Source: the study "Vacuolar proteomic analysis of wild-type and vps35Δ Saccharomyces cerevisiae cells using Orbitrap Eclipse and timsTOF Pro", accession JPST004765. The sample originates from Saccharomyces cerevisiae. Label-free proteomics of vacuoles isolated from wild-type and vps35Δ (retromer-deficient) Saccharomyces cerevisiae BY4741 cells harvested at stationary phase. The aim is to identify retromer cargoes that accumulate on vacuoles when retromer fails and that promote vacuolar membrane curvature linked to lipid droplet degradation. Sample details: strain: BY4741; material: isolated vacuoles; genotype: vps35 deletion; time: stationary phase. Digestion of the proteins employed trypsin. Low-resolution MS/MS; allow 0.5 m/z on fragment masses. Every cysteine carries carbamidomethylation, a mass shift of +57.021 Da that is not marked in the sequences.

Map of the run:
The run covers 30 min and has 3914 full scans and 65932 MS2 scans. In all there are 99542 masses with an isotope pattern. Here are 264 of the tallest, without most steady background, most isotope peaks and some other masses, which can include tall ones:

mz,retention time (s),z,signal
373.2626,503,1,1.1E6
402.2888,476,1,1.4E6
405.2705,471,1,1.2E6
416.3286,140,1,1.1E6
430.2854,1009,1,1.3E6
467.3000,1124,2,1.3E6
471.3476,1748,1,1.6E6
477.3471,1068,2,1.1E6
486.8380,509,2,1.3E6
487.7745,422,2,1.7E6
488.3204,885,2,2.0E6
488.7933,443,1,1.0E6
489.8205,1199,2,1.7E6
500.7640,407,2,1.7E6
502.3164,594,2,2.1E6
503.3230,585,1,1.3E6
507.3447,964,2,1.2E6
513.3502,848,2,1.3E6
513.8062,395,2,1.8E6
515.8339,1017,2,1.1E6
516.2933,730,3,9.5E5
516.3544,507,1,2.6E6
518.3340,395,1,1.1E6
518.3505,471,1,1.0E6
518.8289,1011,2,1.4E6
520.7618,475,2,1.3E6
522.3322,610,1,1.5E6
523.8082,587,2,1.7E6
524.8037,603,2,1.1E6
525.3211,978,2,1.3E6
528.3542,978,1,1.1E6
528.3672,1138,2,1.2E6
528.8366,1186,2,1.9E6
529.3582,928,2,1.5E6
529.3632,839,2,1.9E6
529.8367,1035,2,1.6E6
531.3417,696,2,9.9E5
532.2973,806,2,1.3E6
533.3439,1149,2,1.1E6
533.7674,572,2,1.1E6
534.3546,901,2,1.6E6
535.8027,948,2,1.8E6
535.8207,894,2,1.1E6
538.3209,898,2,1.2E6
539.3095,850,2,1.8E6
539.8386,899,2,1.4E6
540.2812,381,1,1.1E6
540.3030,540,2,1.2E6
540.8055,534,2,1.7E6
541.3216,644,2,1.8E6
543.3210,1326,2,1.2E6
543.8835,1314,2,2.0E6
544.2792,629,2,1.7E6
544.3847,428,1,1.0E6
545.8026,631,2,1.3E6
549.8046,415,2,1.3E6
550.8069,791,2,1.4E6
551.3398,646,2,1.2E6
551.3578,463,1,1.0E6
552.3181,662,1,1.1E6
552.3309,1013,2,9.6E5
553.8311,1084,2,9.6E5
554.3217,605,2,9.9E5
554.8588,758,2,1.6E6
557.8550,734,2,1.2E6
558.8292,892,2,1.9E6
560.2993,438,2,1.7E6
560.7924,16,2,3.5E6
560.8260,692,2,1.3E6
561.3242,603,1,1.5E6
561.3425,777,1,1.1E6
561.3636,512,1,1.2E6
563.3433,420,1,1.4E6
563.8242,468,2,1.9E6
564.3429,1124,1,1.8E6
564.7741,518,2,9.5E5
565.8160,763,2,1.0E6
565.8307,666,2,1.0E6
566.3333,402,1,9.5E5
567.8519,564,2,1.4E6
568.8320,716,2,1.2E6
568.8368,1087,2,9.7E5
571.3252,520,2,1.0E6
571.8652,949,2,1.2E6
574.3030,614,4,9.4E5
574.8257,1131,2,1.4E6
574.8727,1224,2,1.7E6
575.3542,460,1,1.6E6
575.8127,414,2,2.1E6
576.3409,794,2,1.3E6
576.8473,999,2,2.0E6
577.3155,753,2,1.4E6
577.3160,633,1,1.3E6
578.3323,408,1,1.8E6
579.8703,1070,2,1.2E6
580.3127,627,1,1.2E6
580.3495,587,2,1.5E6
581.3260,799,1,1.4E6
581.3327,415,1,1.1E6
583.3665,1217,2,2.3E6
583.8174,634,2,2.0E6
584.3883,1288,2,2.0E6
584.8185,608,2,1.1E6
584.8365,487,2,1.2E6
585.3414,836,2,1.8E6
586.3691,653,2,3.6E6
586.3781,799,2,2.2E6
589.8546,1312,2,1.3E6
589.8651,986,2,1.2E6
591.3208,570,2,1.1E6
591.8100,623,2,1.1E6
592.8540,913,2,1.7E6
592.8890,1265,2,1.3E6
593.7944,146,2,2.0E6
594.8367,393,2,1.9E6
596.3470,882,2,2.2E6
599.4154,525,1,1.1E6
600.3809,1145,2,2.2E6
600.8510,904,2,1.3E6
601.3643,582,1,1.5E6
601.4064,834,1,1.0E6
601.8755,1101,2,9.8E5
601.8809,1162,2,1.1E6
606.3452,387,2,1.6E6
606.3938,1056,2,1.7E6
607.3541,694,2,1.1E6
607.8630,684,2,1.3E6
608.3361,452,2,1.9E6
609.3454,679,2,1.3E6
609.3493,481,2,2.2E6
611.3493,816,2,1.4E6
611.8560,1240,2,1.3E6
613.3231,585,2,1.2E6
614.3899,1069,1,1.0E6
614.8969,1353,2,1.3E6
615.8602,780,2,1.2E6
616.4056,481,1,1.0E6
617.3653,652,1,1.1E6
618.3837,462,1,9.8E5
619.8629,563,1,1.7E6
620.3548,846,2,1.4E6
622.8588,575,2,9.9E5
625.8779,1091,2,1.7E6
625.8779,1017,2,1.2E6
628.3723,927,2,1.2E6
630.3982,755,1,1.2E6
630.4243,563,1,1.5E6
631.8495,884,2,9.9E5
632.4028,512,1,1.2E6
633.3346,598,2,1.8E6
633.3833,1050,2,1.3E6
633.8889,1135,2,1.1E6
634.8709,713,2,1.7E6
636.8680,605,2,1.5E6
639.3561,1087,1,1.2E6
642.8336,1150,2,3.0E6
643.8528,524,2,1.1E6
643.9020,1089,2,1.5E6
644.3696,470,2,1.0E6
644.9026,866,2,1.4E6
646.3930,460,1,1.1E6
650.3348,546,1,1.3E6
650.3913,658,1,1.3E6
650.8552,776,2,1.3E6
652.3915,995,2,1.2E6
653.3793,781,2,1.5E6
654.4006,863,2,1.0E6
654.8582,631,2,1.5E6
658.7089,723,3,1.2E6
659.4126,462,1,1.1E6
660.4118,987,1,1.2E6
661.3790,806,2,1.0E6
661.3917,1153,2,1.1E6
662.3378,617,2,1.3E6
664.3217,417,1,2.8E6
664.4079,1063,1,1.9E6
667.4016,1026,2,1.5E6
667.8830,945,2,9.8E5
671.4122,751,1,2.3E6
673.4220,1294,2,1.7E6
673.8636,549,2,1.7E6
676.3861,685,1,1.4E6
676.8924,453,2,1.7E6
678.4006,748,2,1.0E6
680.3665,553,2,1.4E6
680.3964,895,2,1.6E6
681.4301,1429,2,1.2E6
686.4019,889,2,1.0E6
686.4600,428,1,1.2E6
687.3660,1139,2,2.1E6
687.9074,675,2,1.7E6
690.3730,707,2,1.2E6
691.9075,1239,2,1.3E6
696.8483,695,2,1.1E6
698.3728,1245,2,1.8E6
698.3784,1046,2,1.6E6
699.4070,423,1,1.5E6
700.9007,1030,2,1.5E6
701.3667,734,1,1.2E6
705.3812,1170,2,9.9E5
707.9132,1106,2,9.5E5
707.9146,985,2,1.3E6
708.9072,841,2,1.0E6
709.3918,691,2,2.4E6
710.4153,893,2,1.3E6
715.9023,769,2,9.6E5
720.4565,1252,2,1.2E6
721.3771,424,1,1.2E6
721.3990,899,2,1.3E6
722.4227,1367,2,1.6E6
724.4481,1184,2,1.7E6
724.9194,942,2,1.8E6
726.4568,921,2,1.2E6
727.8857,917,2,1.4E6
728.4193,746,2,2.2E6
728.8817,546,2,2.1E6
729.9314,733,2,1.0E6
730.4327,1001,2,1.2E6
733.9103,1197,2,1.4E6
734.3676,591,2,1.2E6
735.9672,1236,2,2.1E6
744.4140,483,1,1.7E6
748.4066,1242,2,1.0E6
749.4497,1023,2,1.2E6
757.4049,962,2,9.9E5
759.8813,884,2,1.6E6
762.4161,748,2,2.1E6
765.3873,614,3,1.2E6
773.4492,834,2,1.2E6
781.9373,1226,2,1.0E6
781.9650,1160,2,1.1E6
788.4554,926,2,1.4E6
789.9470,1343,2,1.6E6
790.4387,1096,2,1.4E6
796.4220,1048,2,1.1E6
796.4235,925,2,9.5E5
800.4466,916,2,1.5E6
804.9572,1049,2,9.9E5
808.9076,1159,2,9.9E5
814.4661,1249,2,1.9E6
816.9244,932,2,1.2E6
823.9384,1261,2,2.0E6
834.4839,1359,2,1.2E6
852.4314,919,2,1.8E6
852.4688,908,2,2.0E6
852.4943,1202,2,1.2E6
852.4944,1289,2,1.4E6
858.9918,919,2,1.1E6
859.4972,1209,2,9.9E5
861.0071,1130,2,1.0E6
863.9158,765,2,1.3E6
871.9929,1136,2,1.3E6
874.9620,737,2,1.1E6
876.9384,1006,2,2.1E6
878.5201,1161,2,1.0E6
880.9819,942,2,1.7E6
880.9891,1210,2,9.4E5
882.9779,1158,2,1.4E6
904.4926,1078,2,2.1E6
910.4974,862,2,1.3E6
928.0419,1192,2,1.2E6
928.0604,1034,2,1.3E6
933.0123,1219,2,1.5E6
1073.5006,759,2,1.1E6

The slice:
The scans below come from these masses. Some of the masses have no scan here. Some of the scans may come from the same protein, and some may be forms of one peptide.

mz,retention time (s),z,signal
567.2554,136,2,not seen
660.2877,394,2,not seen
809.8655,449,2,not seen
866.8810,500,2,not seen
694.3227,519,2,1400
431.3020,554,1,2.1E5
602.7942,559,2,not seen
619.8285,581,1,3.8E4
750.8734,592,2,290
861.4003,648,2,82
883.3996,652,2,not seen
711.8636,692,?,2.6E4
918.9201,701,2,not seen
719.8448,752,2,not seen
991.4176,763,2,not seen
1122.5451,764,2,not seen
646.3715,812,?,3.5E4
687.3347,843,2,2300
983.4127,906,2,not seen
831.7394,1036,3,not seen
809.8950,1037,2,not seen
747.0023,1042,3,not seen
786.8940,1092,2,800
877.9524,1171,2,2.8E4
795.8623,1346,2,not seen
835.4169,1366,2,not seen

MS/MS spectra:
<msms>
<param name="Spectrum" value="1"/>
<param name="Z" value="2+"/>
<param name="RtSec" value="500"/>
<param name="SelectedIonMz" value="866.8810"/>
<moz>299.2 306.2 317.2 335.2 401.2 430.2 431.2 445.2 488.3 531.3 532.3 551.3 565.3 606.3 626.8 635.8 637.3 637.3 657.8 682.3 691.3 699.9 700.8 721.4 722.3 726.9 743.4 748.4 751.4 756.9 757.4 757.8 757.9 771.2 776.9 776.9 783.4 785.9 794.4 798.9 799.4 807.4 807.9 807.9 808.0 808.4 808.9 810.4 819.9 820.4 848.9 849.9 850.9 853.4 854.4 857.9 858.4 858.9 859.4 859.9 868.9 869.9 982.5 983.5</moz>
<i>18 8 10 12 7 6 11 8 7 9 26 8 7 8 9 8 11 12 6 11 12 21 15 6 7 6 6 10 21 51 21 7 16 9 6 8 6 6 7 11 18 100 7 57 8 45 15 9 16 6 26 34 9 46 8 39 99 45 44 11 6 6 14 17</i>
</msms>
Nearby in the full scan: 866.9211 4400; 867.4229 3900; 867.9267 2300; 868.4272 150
Likeliest peptide: TAEVSHDIENSSQNTT (0.99)
Annotated peaks: 335.2 y3; 637.3 y6; 751.4 y7; 401.2 b4; 488.3 b5; 853.4 b8; 982.5 b9; 756.9 b14^2; 317.2 y3-H2O; 445.2 y4-H2O; 532.3 y5-H2O; 722.3 b7-H2O; 807.4 b15^2 or y15-H2O^2; 857.9 precursor-H2O^2; 854.4 b8 13C

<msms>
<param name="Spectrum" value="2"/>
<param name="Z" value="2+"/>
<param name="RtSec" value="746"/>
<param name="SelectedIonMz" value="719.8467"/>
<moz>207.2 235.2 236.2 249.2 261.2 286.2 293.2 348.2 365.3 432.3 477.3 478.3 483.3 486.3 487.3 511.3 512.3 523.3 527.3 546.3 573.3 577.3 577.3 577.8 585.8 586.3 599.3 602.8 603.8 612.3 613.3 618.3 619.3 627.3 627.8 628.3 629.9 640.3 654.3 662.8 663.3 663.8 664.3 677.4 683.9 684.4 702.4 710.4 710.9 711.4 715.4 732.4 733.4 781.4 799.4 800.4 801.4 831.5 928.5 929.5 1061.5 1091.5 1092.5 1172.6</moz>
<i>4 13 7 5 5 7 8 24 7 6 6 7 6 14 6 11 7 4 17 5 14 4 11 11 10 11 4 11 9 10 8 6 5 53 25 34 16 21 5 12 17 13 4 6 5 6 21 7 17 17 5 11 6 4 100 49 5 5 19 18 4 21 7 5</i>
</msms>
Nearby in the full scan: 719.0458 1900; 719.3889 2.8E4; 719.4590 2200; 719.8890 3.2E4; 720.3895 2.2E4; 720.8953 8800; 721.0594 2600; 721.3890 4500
Likeliest peptide: YAIYEPESPNQK (0.99)
Annotated peaks: 486.3 y4; 573.3 y5; 702.4 y6; 799.4 y7; 928.5 y8; 1091.5 y9; 546.3 y9^2; 602.8 y10^2; 235.2 b2; 348.2 b3; 511.3 b4; 640.3 b5; 684.4 y6-H2O; 781.4 y7-H2O; 207.2 a2; 483.3 a4; 612.3 a5; 710.9 precursor-H2O^2; 487.3 y4 13C; 800.4 y7 13C; 1092.5 y9 13C

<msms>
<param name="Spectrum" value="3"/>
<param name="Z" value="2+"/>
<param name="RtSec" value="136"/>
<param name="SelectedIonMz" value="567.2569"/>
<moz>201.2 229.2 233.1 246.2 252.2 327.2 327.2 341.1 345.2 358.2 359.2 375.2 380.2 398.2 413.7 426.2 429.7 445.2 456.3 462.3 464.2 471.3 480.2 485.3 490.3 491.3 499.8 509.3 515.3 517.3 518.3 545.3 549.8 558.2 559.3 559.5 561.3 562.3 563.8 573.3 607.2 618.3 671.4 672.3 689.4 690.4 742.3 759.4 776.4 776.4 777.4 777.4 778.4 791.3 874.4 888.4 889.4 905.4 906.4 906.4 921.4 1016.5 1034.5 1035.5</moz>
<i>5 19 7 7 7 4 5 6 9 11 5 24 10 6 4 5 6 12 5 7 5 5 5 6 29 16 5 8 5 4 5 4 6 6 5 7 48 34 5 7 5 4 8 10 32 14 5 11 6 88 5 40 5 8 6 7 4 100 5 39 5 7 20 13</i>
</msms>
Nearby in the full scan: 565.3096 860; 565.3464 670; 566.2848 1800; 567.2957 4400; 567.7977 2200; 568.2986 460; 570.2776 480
Likeliest peptide: VEESQADEAR (0.99)
Annotated peaks: 246.2 y2; 375.2 y3; 490.3 y4; 561.3 y5; 689.4 y6; 345.2 y6^2; 776.4 y7; 905.4 y8; 1034.5 y9; 229.2 b2; 358.2 b3; 445.2 b4; 573.3 b5; 759.4 b7; 671.4 y6-H2O; 672.3 y6-NH3; 1016.5 y9-H2O; 742.3 b7-NH3; 201.2 a2; 545.3 a5; 690.4 y6 13C; 777.4 y7 13C; 906.4 y8 13C; 1035.5 y9 13C

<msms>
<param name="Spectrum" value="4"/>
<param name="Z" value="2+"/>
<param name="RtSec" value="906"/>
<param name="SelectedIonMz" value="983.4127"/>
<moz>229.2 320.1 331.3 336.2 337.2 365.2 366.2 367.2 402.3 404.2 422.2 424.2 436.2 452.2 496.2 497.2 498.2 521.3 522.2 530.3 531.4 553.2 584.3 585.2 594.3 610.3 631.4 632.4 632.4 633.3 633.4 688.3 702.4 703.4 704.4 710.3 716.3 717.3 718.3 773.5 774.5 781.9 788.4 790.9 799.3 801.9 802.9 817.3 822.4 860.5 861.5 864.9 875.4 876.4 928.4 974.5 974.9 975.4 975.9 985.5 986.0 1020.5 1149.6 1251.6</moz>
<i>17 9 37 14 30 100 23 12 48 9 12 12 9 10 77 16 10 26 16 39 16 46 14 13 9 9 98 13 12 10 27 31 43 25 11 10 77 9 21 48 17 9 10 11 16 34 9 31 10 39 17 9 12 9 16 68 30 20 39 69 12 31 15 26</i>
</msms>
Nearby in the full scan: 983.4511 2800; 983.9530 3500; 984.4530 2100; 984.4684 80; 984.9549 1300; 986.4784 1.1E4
Likeliest peptide: CGFMGYTECSAATQAGVR (0.99)
Annotated peaks: 331.3 y3; 402.3 y4; 530.3 y5; 631.4 y6; 702.4 y7; 773.5 y8; 860.5 y9; 1020.5 y10; 1149.6 y11; 365.2 b3; 496.2 b4; 553.2 b5; 716.3 b6; 817.3 b7; 799.3 b7-H2O; 928.4 b8-H2O; 337.2 a3; 688.3 a6; 974.5 precursor-H2O^2; 366.2 b3 13C; 497.2 b4 13C; 531.4 y5 13C; 632.4 y6 13C; 703.4 y7 13C; 717.3 b6 13C; 774.5 y8 13C; 861.5 y9 13C

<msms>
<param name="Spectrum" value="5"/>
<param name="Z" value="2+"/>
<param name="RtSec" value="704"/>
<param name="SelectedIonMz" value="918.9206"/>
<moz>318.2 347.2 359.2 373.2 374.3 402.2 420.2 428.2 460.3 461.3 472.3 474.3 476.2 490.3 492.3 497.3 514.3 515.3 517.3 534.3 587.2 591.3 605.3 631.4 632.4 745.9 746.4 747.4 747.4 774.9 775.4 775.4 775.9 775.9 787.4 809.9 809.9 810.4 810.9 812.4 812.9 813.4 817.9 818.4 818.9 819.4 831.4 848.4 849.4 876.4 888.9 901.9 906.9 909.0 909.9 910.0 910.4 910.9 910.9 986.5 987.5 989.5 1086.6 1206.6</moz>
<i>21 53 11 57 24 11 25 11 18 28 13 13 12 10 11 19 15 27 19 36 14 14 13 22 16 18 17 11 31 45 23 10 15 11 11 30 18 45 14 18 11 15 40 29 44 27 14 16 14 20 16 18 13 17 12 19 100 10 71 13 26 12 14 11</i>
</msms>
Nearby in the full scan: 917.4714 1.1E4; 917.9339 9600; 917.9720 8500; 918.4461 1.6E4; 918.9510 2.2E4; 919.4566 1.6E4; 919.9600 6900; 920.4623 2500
Likeliest peptide: AFQIGNNESENVNSGEK (0.99)
Annotated peaks: 420.2 y4; 534.3 y5; 747.4 y7; 876.4 y8; 1206.6 y11; 745.9 y14^2; 809.9 y15^2; 347.2 b3; 460.3 b4; 517.3 b5; 631.4 b6; 402.2 y4-H2O; 910.0 precursor-H2O^2

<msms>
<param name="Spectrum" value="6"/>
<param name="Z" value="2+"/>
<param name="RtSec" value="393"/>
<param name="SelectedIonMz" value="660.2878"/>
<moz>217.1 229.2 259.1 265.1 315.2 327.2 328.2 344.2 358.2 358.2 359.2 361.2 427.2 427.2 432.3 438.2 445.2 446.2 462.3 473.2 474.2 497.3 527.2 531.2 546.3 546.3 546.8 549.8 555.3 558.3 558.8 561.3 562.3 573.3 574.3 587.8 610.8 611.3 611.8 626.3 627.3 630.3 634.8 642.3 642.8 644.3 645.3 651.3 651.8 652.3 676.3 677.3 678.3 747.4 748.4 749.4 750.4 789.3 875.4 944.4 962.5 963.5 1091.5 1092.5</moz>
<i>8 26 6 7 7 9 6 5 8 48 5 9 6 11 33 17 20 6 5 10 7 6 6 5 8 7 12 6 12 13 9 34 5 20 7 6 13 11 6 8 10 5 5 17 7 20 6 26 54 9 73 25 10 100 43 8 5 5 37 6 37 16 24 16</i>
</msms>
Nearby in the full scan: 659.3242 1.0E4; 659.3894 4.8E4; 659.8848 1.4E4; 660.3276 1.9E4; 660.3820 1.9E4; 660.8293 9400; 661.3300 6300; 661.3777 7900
Compared with scan 3, the neutral mass is about 186.06 Da heavier. Recurring here: scan 3's b2, b3, b4 and b5. Shifted by that mass: scan 3's y2 to 432.3 (y4 here), y3 to 561.3 (y5 here), y4 to 676.3 (y6 here), y5 to 747.4 (y7 here), y6 to 875.4 (y8 here).
Likeliest peptide: VEESQADEARGE (0.99)
Annotated peaks: 361.2 y3; 432.3 y4; 561.3 y5; 676.3 y6; 747.4 y7; 875.4 y8; 438.2 y8^2; 962.5 y9; 1091.5 y10; 546.3 y10^2; 610.8 y11^2; 229.2 b2; 358.2 b3; 445.2 b4; 573.3 b5; 644.3 b6; 558.3 b10^2; 344.2 y3-NH3; 944.4 y9-H2O; 427.2 b4-H2O; 555.3 b5-H2O; 626.3 b6-H2O; 627.3 b6-NH3; 651.3 precursor-H2O^2; 359.2 b3 13C; 446.2 b4 13C; 562.3 y5 13C; 574.3 b5 13C; 645.3 b6 13C; 677.3 y6 13C; 748.4 y7 13C; 963.5 y9 13C; 1092.5 y10 13C

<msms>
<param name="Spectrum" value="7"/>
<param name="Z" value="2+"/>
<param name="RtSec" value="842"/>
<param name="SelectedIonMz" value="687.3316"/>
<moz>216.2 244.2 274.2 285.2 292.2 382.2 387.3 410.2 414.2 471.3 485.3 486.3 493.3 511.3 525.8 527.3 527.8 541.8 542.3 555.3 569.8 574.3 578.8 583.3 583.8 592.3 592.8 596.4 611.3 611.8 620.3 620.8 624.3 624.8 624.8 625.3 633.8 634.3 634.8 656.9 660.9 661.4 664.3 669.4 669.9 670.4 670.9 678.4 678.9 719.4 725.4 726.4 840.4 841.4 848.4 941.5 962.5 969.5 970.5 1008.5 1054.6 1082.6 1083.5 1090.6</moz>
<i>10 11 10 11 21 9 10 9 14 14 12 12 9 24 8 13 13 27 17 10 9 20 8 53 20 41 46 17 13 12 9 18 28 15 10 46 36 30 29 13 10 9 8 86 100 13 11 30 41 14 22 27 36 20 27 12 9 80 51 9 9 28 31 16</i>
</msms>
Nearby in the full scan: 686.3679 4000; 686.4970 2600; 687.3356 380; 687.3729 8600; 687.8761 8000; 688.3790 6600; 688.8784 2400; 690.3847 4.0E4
Likeliest peptide: SANHTLTDELTTA (0.99)
Annotated peaks: 292.2 y3; 410.2 b4; 511.3 b5; 624.3 b6; 725.4 b7; 840.4 b8; 969.5 b9; 1082.6 b10; 592.3 b11^2; 274.2 y3-H2O; 387.3 y4-H2O; 493.3 b5-H2O; 382.2 a4; 596.4 a6; 941.5 a9; 1054.6 a10; 678.4 precursor-H2O^2; 841.4 b8 13C; 970.5 b9 13C

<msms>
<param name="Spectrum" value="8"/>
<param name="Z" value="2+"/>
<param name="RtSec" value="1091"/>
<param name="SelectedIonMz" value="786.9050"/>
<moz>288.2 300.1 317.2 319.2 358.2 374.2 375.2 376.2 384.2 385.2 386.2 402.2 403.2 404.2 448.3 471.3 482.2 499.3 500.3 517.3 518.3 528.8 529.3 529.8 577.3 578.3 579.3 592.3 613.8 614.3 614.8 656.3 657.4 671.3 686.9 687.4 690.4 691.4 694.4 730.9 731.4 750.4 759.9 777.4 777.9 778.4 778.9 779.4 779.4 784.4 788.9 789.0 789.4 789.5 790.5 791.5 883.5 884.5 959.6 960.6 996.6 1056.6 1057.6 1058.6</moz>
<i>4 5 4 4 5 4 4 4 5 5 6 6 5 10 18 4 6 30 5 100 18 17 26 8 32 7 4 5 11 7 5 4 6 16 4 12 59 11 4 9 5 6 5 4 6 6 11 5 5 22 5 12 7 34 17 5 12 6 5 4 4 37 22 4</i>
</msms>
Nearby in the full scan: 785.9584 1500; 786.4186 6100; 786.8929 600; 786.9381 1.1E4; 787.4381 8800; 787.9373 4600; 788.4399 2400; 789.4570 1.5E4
Likeliest peptide: LSNSDPGLVIECIR (0.99)
Annotated peaks: 288.2 y2; 448.3 y3; 577.3 y4; 690.4 y5; 789.5 y6; 959.6 y8; 1056.6 y9; 528.8 y9^2; 686.9 y12^2; 402.2 b4; 517.3 b5; 614.3 b6; 671.3 b7; 784.4 b8; 883.5 b9; 996.6 b10; 384.2 b4-H2O; 499.3 b5-H2O; 374.2 a4; 777.9 precursor-H2O^2; 518.3 b5 13C; 578.3 y4 13C; 691.4 y5 13C; 790.5 y6 13C; 1057.6 y9 13C

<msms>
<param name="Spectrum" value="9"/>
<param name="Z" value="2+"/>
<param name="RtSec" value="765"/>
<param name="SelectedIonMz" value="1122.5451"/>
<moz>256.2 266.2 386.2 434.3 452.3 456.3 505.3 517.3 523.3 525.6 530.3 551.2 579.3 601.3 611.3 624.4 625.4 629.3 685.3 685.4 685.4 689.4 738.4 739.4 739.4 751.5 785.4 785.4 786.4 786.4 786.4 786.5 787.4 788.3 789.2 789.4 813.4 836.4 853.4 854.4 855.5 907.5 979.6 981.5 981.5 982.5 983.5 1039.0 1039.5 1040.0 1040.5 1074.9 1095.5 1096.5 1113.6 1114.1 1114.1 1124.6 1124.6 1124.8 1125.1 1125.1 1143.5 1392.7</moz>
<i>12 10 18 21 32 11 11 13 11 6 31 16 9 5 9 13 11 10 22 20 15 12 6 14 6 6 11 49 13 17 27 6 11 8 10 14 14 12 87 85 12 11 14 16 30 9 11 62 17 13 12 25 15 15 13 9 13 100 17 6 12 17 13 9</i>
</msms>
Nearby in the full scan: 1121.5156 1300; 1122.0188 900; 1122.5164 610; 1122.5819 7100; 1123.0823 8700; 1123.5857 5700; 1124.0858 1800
Likeliest peptide: PAPSVATNDPSPEPVPSAPEER (0.90)
Annotated peaks: 530.3 y4; 601.3 y5; 785.4 y7; 981.5 y9; 266.2 b3; 452.3 b5; 523.3 b6; 624.4 b7; 738.4 b8; 853.4 b9; 434.3 b5-H2O; 505.3 b6-H2O; 836.4 b9-NH3; 1113.6 precursor-H2O^2; 786.4 y7 13C; 982.5 y9 13C

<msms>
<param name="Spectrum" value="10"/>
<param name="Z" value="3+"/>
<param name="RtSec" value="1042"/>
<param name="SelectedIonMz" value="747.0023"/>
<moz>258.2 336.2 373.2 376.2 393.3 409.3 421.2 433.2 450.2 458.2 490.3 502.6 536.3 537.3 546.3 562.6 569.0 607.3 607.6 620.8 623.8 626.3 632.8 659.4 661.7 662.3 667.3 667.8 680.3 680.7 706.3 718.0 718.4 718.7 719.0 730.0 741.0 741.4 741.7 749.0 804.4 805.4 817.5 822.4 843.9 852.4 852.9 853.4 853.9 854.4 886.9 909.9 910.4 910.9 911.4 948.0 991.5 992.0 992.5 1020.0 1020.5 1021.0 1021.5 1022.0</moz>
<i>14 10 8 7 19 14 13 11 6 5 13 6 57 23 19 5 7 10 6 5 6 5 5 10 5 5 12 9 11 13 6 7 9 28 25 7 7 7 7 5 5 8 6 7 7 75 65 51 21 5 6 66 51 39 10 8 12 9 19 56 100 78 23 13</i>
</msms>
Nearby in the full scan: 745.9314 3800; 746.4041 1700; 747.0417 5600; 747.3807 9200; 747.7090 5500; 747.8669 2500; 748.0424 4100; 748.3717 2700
Likeliest peptide: none found

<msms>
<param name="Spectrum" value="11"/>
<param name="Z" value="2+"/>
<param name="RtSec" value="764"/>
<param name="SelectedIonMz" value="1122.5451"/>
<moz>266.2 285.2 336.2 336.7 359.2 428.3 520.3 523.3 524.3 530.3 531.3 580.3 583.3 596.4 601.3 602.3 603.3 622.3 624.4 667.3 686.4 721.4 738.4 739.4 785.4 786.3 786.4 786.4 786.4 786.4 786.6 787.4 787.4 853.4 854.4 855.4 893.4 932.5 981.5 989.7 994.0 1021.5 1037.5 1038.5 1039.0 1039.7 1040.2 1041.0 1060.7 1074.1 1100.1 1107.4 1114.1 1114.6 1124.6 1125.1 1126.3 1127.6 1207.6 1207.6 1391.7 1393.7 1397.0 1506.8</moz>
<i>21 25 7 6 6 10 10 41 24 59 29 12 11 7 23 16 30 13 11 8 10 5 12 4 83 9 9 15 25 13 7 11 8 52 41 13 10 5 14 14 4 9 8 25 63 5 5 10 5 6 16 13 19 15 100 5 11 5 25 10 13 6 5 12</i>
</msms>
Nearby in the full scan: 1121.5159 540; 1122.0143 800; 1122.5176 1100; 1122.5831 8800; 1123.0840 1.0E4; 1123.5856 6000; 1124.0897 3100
Same precursor as scan 9 and at about the same time. The peaks in common include scan 9's b6, b7, b8, b9, y4, y5, y7 and y9.
Likeliest peptide: PAPSVATNDPSPEPVPSAPEER (0.99)
Annotated peaks: 530.3 y4; 601.3 y5; 785.4 y7; 981.5 y9; 1207.6 y11; 1391.7 y13; 1506.8 y14; 1038.5 y20^2; 1074.1 y21^2; 266.2 b3; 523.3 b6; 624.4 b7; 738.4 b8; 853.4 b9; 1037.5 b11; 583.3 y5-H2O; 336.2 b4-NH3; 721.4 b8-NH3; 932.5 b10-H2O; 596.4 a7; 739.4 b8 13C; 786.3 y7 13C

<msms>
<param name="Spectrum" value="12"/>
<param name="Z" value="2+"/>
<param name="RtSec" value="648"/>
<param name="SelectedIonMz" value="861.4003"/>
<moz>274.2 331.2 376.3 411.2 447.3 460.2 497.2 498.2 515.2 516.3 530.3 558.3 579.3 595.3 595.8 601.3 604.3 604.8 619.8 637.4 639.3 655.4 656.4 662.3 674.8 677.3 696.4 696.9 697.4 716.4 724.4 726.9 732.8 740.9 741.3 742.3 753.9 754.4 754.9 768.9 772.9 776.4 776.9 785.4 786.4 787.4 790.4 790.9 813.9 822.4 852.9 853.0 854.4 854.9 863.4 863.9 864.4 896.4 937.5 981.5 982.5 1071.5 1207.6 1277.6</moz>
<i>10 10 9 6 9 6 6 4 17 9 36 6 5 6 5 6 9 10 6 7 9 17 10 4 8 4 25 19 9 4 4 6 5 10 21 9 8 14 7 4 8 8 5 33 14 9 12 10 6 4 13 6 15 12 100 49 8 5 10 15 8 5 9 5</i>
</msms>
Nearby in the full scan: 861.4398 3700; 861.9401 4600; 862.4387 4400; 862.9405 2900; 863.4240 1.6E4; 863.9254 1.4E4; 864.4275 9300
Relative to scan 9, this peptide measures about 522.29 Da lighter. Recurring here: scan 9's y4, y5, y7 and y9. Moved by the same mass: scan 9's b9 to 331.2 (b3 here).
Likeliest peptide: TNDPSPEPVPSAPEER (0.90)
Annotated peaks: 530.3 y4; 601.3 y5; 785.4 y7; 981.5 y9; 1207.6 y11; 604.3 y11^2; 696.4 y13^2; 753.9 y14^2; 331.2 b3; 515.2 b5; 741.3 b7; 937.5 b9; 1277.6 y12-NH3; 411.2 b4-NH3; 497.2 b5-H2O; 595.3 b6-NH3; 724.4 b7-NH3; 742.3 b7 13C; 786.4 y7 13C; 982.5 y9 13C

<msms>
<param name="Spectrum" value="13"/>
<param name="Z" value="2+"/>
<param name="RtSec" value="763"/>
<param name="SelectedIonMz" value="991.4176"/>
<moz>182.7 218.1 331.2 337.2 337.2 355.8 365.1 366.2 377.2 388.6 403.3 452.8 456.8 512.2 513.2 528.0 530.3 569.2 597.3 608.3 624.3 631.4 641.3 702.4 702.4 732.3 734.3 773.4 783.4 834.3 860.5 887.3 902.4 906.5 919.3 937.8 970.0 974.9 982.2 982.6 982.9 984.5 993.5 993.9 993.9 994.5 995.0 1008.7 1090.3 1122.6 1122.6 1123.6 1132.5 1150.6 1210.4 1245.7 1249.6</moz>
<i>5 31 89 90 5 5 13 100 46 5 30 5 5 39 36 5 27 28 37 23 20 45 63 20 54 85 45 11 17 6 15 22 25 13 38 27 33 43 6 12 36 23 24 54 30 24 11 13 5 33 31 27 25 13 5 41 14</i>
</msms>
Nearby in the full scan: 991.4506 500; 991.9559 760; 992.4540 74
Relative to scan 4, this peptide measures about 16.01 Da heavier. Recurring here: that scan's b3, y3, y5, y6, y7, y8 and y9. Shifted by that mass: scan 4's b4 to 512.2, b5 to 569.2, b6 to 732.3.
Likeliest peptide: CGFM(+15.99)GYTECSAATQAGVR (0.90)
Annotated peaks: 331.2 y3; 530.3 y5; 631.4 y6; 702.4 y7; 773.4 y8; 860.5 y9; 218.1 b2; 365.1 b3; 512.2 b4; 569.2 b5; 732.3 b6; 1132.5 y11-NH3; 902.4 y17-H2O^2; 337.2 a3; 982.6 precursor-H2O^2

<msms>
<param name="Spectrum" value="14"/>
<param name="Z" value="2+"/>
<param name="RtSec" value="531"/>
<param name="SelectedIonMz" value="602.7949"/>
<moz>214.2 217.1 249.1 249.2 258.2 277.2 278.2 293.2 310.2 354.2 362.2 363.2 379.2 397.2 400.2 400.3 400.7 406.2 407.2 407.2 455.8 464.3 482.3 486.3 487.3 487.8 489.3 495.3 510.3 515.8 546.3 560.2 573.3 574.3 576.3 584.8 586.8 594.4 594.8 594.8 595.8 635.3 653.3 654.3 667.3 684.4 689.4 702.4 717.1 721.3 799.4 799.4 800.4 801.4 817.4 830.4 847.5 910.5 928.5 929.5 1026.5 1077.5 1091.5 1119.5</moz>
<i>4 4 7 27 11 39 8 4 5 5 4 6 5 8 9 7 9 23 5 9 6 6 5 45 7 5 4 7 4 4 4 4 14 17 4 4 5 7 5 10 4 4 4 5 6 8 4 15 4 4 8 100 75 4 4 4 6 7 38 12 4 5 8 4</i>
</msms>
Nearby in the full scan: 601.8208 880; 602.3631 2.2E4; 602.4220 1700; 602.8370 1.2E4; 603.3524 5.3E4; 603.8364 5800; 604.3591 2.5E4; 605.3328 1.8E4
Compared with scan 2, the neutral mass is about 234.10 Da lighter. The peaks in common include that scan's y4, y5, y6, y7, y8, y9 and y9^2. Shifted by that mass: that scan's b4 to 277.2 (b2 here), b5 to 406.2 (b3 here).
Likeliest peptide: IYEPESPNQK (0.99)
Annotated peaks: 486.3 y4; 573.3 y5; 702.4 y6; 799.4 y7; 400.2 y7^2; 928.5 y8; 1091.5 y9; 546.3 y9^2; 277.2 b2; 406.2 b3; 258.2 y2-NH3; 684.4 y6-H2O; 910.5 y8-H2O; 249.2 a2; 407.2 b3 13C; 487.3 y4 13C; 929.5 y8 13C

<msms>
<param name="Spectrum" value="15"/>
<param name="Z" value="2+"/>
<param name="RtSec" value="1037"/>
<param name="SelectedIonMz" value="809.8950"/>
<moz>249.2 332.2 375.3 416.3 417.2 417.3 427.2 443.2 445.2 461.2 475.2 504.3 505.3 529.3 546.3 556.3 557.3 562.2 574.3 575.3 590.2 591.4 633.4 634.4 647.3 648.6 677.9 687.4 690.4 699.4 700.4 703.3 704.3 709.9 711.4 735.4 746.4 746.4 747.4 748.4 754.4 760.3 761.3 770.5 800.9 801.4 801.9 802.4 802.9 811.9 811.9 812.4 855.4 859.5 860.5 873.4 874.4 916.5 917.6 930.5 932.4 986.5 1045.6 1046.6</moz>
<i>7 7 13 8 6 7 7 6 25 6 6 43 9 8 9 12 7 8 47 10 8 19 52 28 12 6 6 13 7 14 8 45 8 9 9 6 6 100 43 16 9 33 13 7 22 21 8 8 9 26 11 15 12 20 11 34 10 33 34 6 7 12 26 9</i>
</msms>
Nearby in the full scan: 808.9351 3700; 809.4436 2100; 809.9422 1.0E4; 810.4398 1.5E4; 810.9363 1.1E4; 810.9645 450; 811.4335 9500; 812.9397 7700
Likeliest peptide: LSDEEEGILEESIR (0.99)
Annotated peaks: 375.3 y3; 504.3 y4; 633.4 y5; 746.4 y6; 859.5 y7; 916.5 y8; 1045.6 y9; 709.9 y12^2; 445.2 b4; 574.3 b5; 703.3 b6; 760.3 b7; 873.4 b8; 986.5 b9; 427.2 b4-H2O; 556.3 b5-H2O; 855.4 b8-H2O; 546.3 a5; 800.9 precursor-H2O^2; 505.3 y4 13C; 575.3 b5 13C; 634.4 y5 13C; 704.3 b6 13C; 747.4 y6 13C; 761.3 b7 13C; 860.5 y7 13C; 874.4 b8 13C; 1046.6 y9 13C

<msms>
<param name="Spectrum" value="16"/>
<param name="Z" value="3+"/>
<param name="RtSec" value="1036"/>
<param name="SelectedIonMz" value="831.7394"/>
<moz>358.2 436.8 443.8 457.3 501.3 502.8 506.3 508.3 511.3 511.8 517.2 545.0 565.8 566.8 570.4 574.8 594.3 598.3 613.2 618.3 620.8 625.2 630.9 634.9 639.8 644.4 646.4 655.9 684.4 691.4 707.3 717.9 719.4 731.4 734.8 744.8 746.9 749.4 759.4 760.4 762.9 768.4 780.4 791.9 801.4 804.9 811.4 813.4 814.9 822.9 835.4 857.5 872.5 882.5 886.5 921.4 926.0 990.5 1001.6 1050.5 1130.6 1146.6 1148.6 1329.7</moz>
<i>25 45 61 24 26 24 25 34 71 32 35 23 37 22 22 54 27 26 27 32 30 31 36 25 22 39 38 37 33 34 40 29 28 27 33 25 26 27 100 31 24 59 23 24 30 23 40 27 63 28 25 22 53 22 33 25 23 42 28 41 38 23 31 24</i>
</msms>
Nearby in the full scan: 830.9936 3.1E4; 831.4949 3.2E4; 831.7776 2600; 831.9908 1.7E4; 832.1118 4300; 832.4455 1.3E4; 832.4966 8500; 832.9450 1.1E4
Likeliest peptide: KLQEANSDYVSQEEIDELVQR (0.99)
Annotated peaks: 644.4 y5; 759.4 y6; 872.5 y7; 436.8 y7^2; 1001.6 y8; 501.3 y8^2; 1130.6 y9; 570.4 b5; 684.4 b6; 886.5 b8; 443.8 b8^2; 1148.6 b10; 574.8 b10^2; 618.3 b11^2; 746.9 b13^2; 811.4 b14^2; 565.8 y9^2 or b10-H2O^2; 760.4 y6 13C

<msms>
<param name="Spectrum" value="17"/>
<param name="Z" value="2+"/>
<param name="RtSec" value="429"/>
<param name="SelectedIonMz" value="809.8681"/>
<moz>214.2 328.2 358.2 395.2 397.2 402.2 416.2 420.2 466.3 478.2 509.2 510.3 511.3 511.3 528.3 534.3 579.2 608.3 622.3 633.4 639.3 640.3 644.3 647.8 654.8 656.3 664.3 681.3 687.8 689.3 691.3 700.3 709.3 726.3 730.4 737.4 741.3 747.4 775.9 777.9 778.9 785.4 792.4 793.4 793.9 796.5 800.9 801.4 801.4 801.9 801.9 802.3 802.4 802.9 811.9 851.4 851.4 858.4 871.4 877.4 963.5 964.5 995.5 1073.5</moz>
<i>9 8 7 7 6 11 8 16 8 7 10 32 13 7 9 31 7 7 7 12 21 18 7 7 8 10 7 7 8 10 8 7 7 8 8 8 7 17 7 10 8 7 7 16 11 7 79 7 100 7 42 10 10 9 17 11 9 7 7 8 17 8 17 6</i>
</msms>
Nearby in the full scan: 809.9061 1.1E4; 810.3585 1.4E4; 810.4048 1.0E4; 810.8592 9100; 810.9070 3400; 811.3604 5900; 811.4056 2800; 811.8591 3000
Relative to scan 5, this peptide measures about 218.11 Da lighter. The peaks in common include scan 5's y4, y5 and y7.
Likeliest peptide: QIGNNESENVNSGEK (0.90)
Annotated peaks: 420.2 y4; 534.3 y5; 633.4 y6; 747.4 y7; 963.5 y9; 689.3 y13^2; 656.3 b6; 402.2 y4-H2O; 730.4 y7-NH3; 858.4 y8-H2O; 395.2 b4-H2O; 509.2 b5-H2O; 510.3 b5-NH3; 639.3 b6-NH3; 726.3 b7-NH3; 214.2 a2; 800.9 precursor-H2O^2; 511.3 b5-NH3 13C; 964.5 y9 13C

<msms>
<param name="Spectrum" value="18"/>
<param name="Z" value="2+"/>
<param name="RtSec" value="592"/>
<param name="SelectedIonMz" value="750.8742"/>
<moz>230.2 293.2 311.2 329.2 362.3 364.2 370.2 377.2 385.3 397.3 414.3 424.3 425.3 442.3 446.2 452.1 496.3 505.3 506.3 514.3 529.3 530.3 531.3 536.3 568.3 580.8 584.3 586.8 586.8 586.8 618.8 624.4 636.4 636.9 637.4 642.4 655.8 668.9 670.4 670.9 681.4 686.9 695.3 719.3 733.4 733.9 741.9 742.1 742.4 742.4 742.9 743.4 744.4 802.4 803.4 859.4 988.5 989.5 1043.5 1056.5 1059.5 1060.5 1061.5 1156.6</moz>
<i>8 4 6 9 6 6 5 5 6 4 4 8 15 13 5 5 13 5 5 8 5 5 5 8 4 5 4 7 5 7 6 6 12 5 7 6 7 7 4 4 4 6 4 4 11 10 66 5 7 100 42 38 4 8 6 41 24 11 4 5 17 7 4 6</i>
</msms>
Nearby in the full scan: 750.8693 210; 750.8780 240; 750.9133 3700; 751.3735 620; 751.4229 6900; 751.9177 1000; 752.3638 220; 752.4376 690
Likeliest peptide: QTVLAEGCHGSLTK (0.99)
Annotated peaks: 505.3 y5; 802.4 y7; 859.4 y8; 988.5 y9; 1059.5 y10; 530.3 y10^2; 586.8 y11^2; 636.4 y12^2; 686.9 y13^2; 329.2 b3; 442.3 b4; 311.2 b3-H2O; 424.3 b4-H2O; 425.3 b4-NH3; 496.3 b5-NH3; 681.4 b7-H2O; 414.3 a4; 741.9 precursor-H2O^2; 989.5 y9 13C; 1060.5 y10 13C

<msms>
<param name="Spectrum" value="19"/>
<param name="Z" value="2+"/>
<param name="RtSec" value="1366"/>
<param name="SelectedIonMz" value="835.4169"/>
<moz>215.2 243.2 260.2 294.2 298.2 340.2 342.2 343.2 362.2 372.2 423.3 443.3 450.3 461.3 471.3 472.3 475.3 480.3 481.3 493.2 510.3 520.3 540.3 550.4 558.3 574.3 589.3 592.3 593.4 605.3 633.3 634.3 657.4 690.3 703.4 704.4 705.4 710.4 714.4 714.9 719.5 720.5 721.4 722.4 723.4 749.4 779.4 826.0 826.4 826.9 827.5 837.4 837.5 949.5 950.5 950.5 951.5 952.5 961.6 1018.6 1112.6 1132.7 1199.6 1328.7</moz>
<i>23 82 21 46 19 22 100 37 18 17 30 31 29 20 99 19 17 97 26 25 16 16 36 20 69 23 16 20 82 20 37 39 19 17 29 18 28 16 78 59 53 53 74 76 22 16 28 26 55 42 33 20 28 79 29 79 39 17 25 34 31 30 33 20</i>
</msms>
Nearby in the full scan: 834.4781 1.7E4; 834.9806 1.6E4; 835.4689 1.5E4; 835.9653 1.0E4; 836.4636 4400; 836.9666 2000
Likeliest peptide: LEVESYLNELGEFK (0.99)
Annotated peaks: 294.2 y2; 423.3 y3; 480.3 y4; 593.4 y5; 722.4 y6; 949.5 y8; 475.3 y8^2; 1112.6 y9; 1199.6 y10; 1328.7 y11; 714.4 y12^2; 243.2 b2; 342.2 b3; 471.3 b4; 558.3 b5; 721.4 b6; 540.3 b5-H2O; 703.4 b6-H2O; 215.2 a2; 443.3 a4; 705.4 y6-NH3 or y12-H2O^2; 826.4 precursor-H2O^2; 472.3 b4 13C; 481.3 y4 13C; 723.4 y6 13C; 950.5 y8 13C

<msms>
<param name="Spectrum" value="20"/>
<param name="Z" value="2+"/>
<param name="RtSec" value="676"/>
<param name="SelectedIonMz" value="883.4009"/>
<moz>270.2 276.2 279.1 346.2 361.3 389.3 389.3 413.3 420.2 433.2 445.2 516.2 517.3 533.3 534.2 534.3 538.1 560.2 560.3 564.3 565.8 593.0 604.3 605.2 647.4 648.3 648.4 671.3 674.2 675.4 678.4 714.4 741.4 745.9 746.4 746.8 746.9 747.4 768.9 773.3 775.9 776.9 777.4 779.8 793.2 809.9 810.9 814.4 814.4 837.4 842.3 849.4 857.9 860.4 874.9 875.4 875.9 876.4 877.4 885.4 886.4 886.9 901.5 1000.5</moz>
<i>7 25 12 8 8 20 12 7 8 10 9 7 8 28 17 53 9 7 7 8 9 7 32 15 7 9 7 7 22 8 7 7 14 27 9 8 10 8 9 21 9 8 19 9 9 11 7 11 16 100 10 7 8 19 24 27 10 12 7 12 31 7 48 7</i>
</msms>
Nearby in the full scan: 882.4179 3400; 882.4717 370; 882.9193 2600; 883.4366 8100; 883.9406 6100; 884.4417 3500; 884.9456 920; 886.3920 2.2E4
Compared with scan 5, this peptide measures about 71.04 Da lighter. The peaks in common include that scan's y4, y5, y7, y8, y14^2 and y15^2. Moved by the same mass: scan 5's b4 to 389.3 (b3 here), b6 to 560.3 (b5 here).
Likeliest peptide: FQIGNNESENVNSGEK (0.99)
Annotated peaks: 420.2 y4; 534.3 y5; 747.4 y7; 876.4 y8; 745.9 y14^2; 809.9 y15^2; 389.3 b3; 560.3 b5; 674.2 b6; 516.2 y5-H2O; 517.3 y5-NH3; 361.3 a3; 276.2 b2 or y2; 675.4 b6 13C; 877.4 y8 13C

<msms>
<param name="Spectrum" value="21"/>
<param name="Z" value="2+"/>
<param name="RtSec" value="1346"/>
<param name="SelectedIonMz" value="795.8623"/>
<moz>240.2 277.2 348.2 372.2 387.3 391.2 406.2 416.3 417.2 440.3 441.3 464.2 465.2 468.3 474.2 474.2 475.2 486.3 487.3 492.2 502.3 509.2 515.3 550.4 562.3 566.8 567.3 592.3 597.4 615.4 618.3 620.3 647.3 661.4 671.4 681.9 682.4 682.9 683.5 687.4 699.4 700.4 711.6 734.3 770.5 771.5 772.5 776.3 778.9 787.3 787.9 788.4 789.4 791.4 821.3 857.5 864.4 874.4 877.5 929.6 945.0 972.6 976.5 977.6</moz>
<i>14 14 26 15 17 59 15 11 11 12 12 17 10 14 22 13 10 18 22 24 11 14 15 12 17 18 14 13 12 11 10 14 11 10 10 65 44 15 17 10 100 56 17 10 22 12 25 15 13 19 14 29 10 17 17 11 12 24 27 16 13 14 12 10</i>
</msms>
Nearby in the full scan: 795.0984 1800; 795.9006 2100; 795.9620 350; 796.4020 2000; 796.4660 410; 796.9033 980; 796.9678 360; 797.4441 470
Likeliest peptide: no confident match

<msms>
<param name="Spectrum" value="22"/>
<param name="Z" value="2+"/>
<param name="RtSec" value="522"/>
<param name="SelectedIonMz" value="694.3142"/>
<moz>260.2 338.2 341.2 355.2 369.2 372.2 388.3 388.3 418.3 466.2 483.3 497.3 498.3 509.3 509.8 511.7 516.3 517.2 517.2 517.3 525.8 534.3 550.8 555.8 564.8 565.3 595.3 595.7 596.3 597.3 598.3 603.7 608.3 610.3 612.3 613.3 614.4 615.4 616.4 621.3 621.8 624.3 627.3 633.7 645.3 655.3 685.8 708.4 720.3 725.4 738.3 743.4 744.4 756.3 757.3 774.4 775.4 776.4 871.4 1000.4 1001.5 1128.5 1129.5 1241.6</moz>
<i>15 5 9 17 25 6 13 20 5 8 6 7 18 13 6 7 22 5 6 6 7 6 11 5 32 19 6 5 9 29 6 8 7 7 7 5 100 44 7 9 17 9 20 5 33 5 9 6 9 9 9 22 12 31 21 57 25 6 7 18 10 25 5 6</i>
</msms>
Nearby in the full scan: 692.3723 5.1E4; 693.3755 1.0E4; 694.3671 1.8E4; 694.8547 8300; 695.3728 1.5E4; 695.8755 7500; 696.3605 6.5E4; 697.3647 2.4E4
Likeliest peptide: EKEEEEPEQLQ (0.98)
Annotated peaks: 260.2 y2; 388.3 y3; 517.3 y4; 614.4 y5; 743.4 y6; 1001.5 y8; 516.3 b4; 645.3 b5; 774.4 b6; 871.4 b7; 1000.4 b8; 1128.5 b9; 564.8 b9^2; 596.3 y5-H2O; 597.3 y5-NH3; 725.4 y6-H2O; 369.2 b3-H2O; 498.3 b4-H2O; 627.3 b5-H2O; 756.3 b6-H2O; 598.3 y5-NH3 13C; 615.4 y5 13C; 744.4 y6 13C; 775.4 b6 13C; 1129.5 b9 13C

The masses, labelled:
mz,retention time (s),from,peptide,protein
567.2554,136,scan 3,VEESQADEAR,BBC1
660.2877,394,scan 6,VEESQADEARGE,BBC1
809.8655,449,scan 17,QIGNNESENVNSGEK,BBC1
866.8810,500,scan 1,TAEVSHDIENSSQNTT,BBC1
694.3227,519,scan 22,EKEEEEPEQLQ,BBC1
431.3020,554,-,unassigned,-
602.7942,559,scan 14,IYEPESPNQK,RHO5
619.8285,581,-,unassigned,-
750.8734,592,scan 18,QTVLAEGCHGSLTK,CIR2
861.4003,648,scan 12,TNDPSPEPVPSAPEER,CUE4
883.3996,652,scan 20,FQIGNNESENVNSGEK,BBC1
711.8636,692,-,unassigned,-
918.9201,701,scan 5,AFQIGNNESENVNSGEK,BBC1
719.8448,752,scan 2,YAIYEPESPNQK,RHO5
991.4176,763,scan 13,CGFM(+15.99)GYTECSAATQAGVR,RHO5
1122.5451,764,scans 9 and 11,PAPSVATNDPSPEPVPSAPEER,CUE4
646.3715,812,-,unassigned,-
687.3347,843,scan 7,SANHTLTDELTTA,RHO5
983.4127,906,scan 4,CGFMGYTECSAATQAGVR,RHO5
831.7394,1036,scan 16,KLQEANSDYVSQEEIDELVQR,RHO5
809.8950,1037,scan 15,LSDEEEGILEESIR,NPR2
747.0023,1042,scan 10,unassigned,-
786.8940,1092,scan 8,LSNSDPGLVIECIR,NPR2
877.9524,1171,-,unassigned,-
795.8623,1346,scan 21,unassigned,-
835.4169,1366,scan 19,LEVESYLNELGEFK,NPR2

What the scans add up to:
- Scans 1, 3, 5, 6, 17, 20 and 22: 7 peptides of Myosin tail region-interacting protein MTI1 (BBC1, P47068). These scans cover residues 371-382, 461-471, 570-586 and 598-613 of its 1157 residues.
- Scans 2, 4, 7, 13, 14 and 16: 5 peptides of GTP-binding protein RHO5 (RHO5, P53879). These scans cover residues 169-207 and 216-240 of its 331 residues.
- Scans 8, 15 and 19: 3 peptides of Nitrogen permease regulator 2 (NPR2, P39923). These scans cover residues 282-295, 568-581 and 598-611 of its 615 residues.
- Scans 9, 11 and 12: 2 peptides of CUE domain-containing protein CUE4 (CUE4, Q04201). These scans cover residues 38-59 of its 117 residues.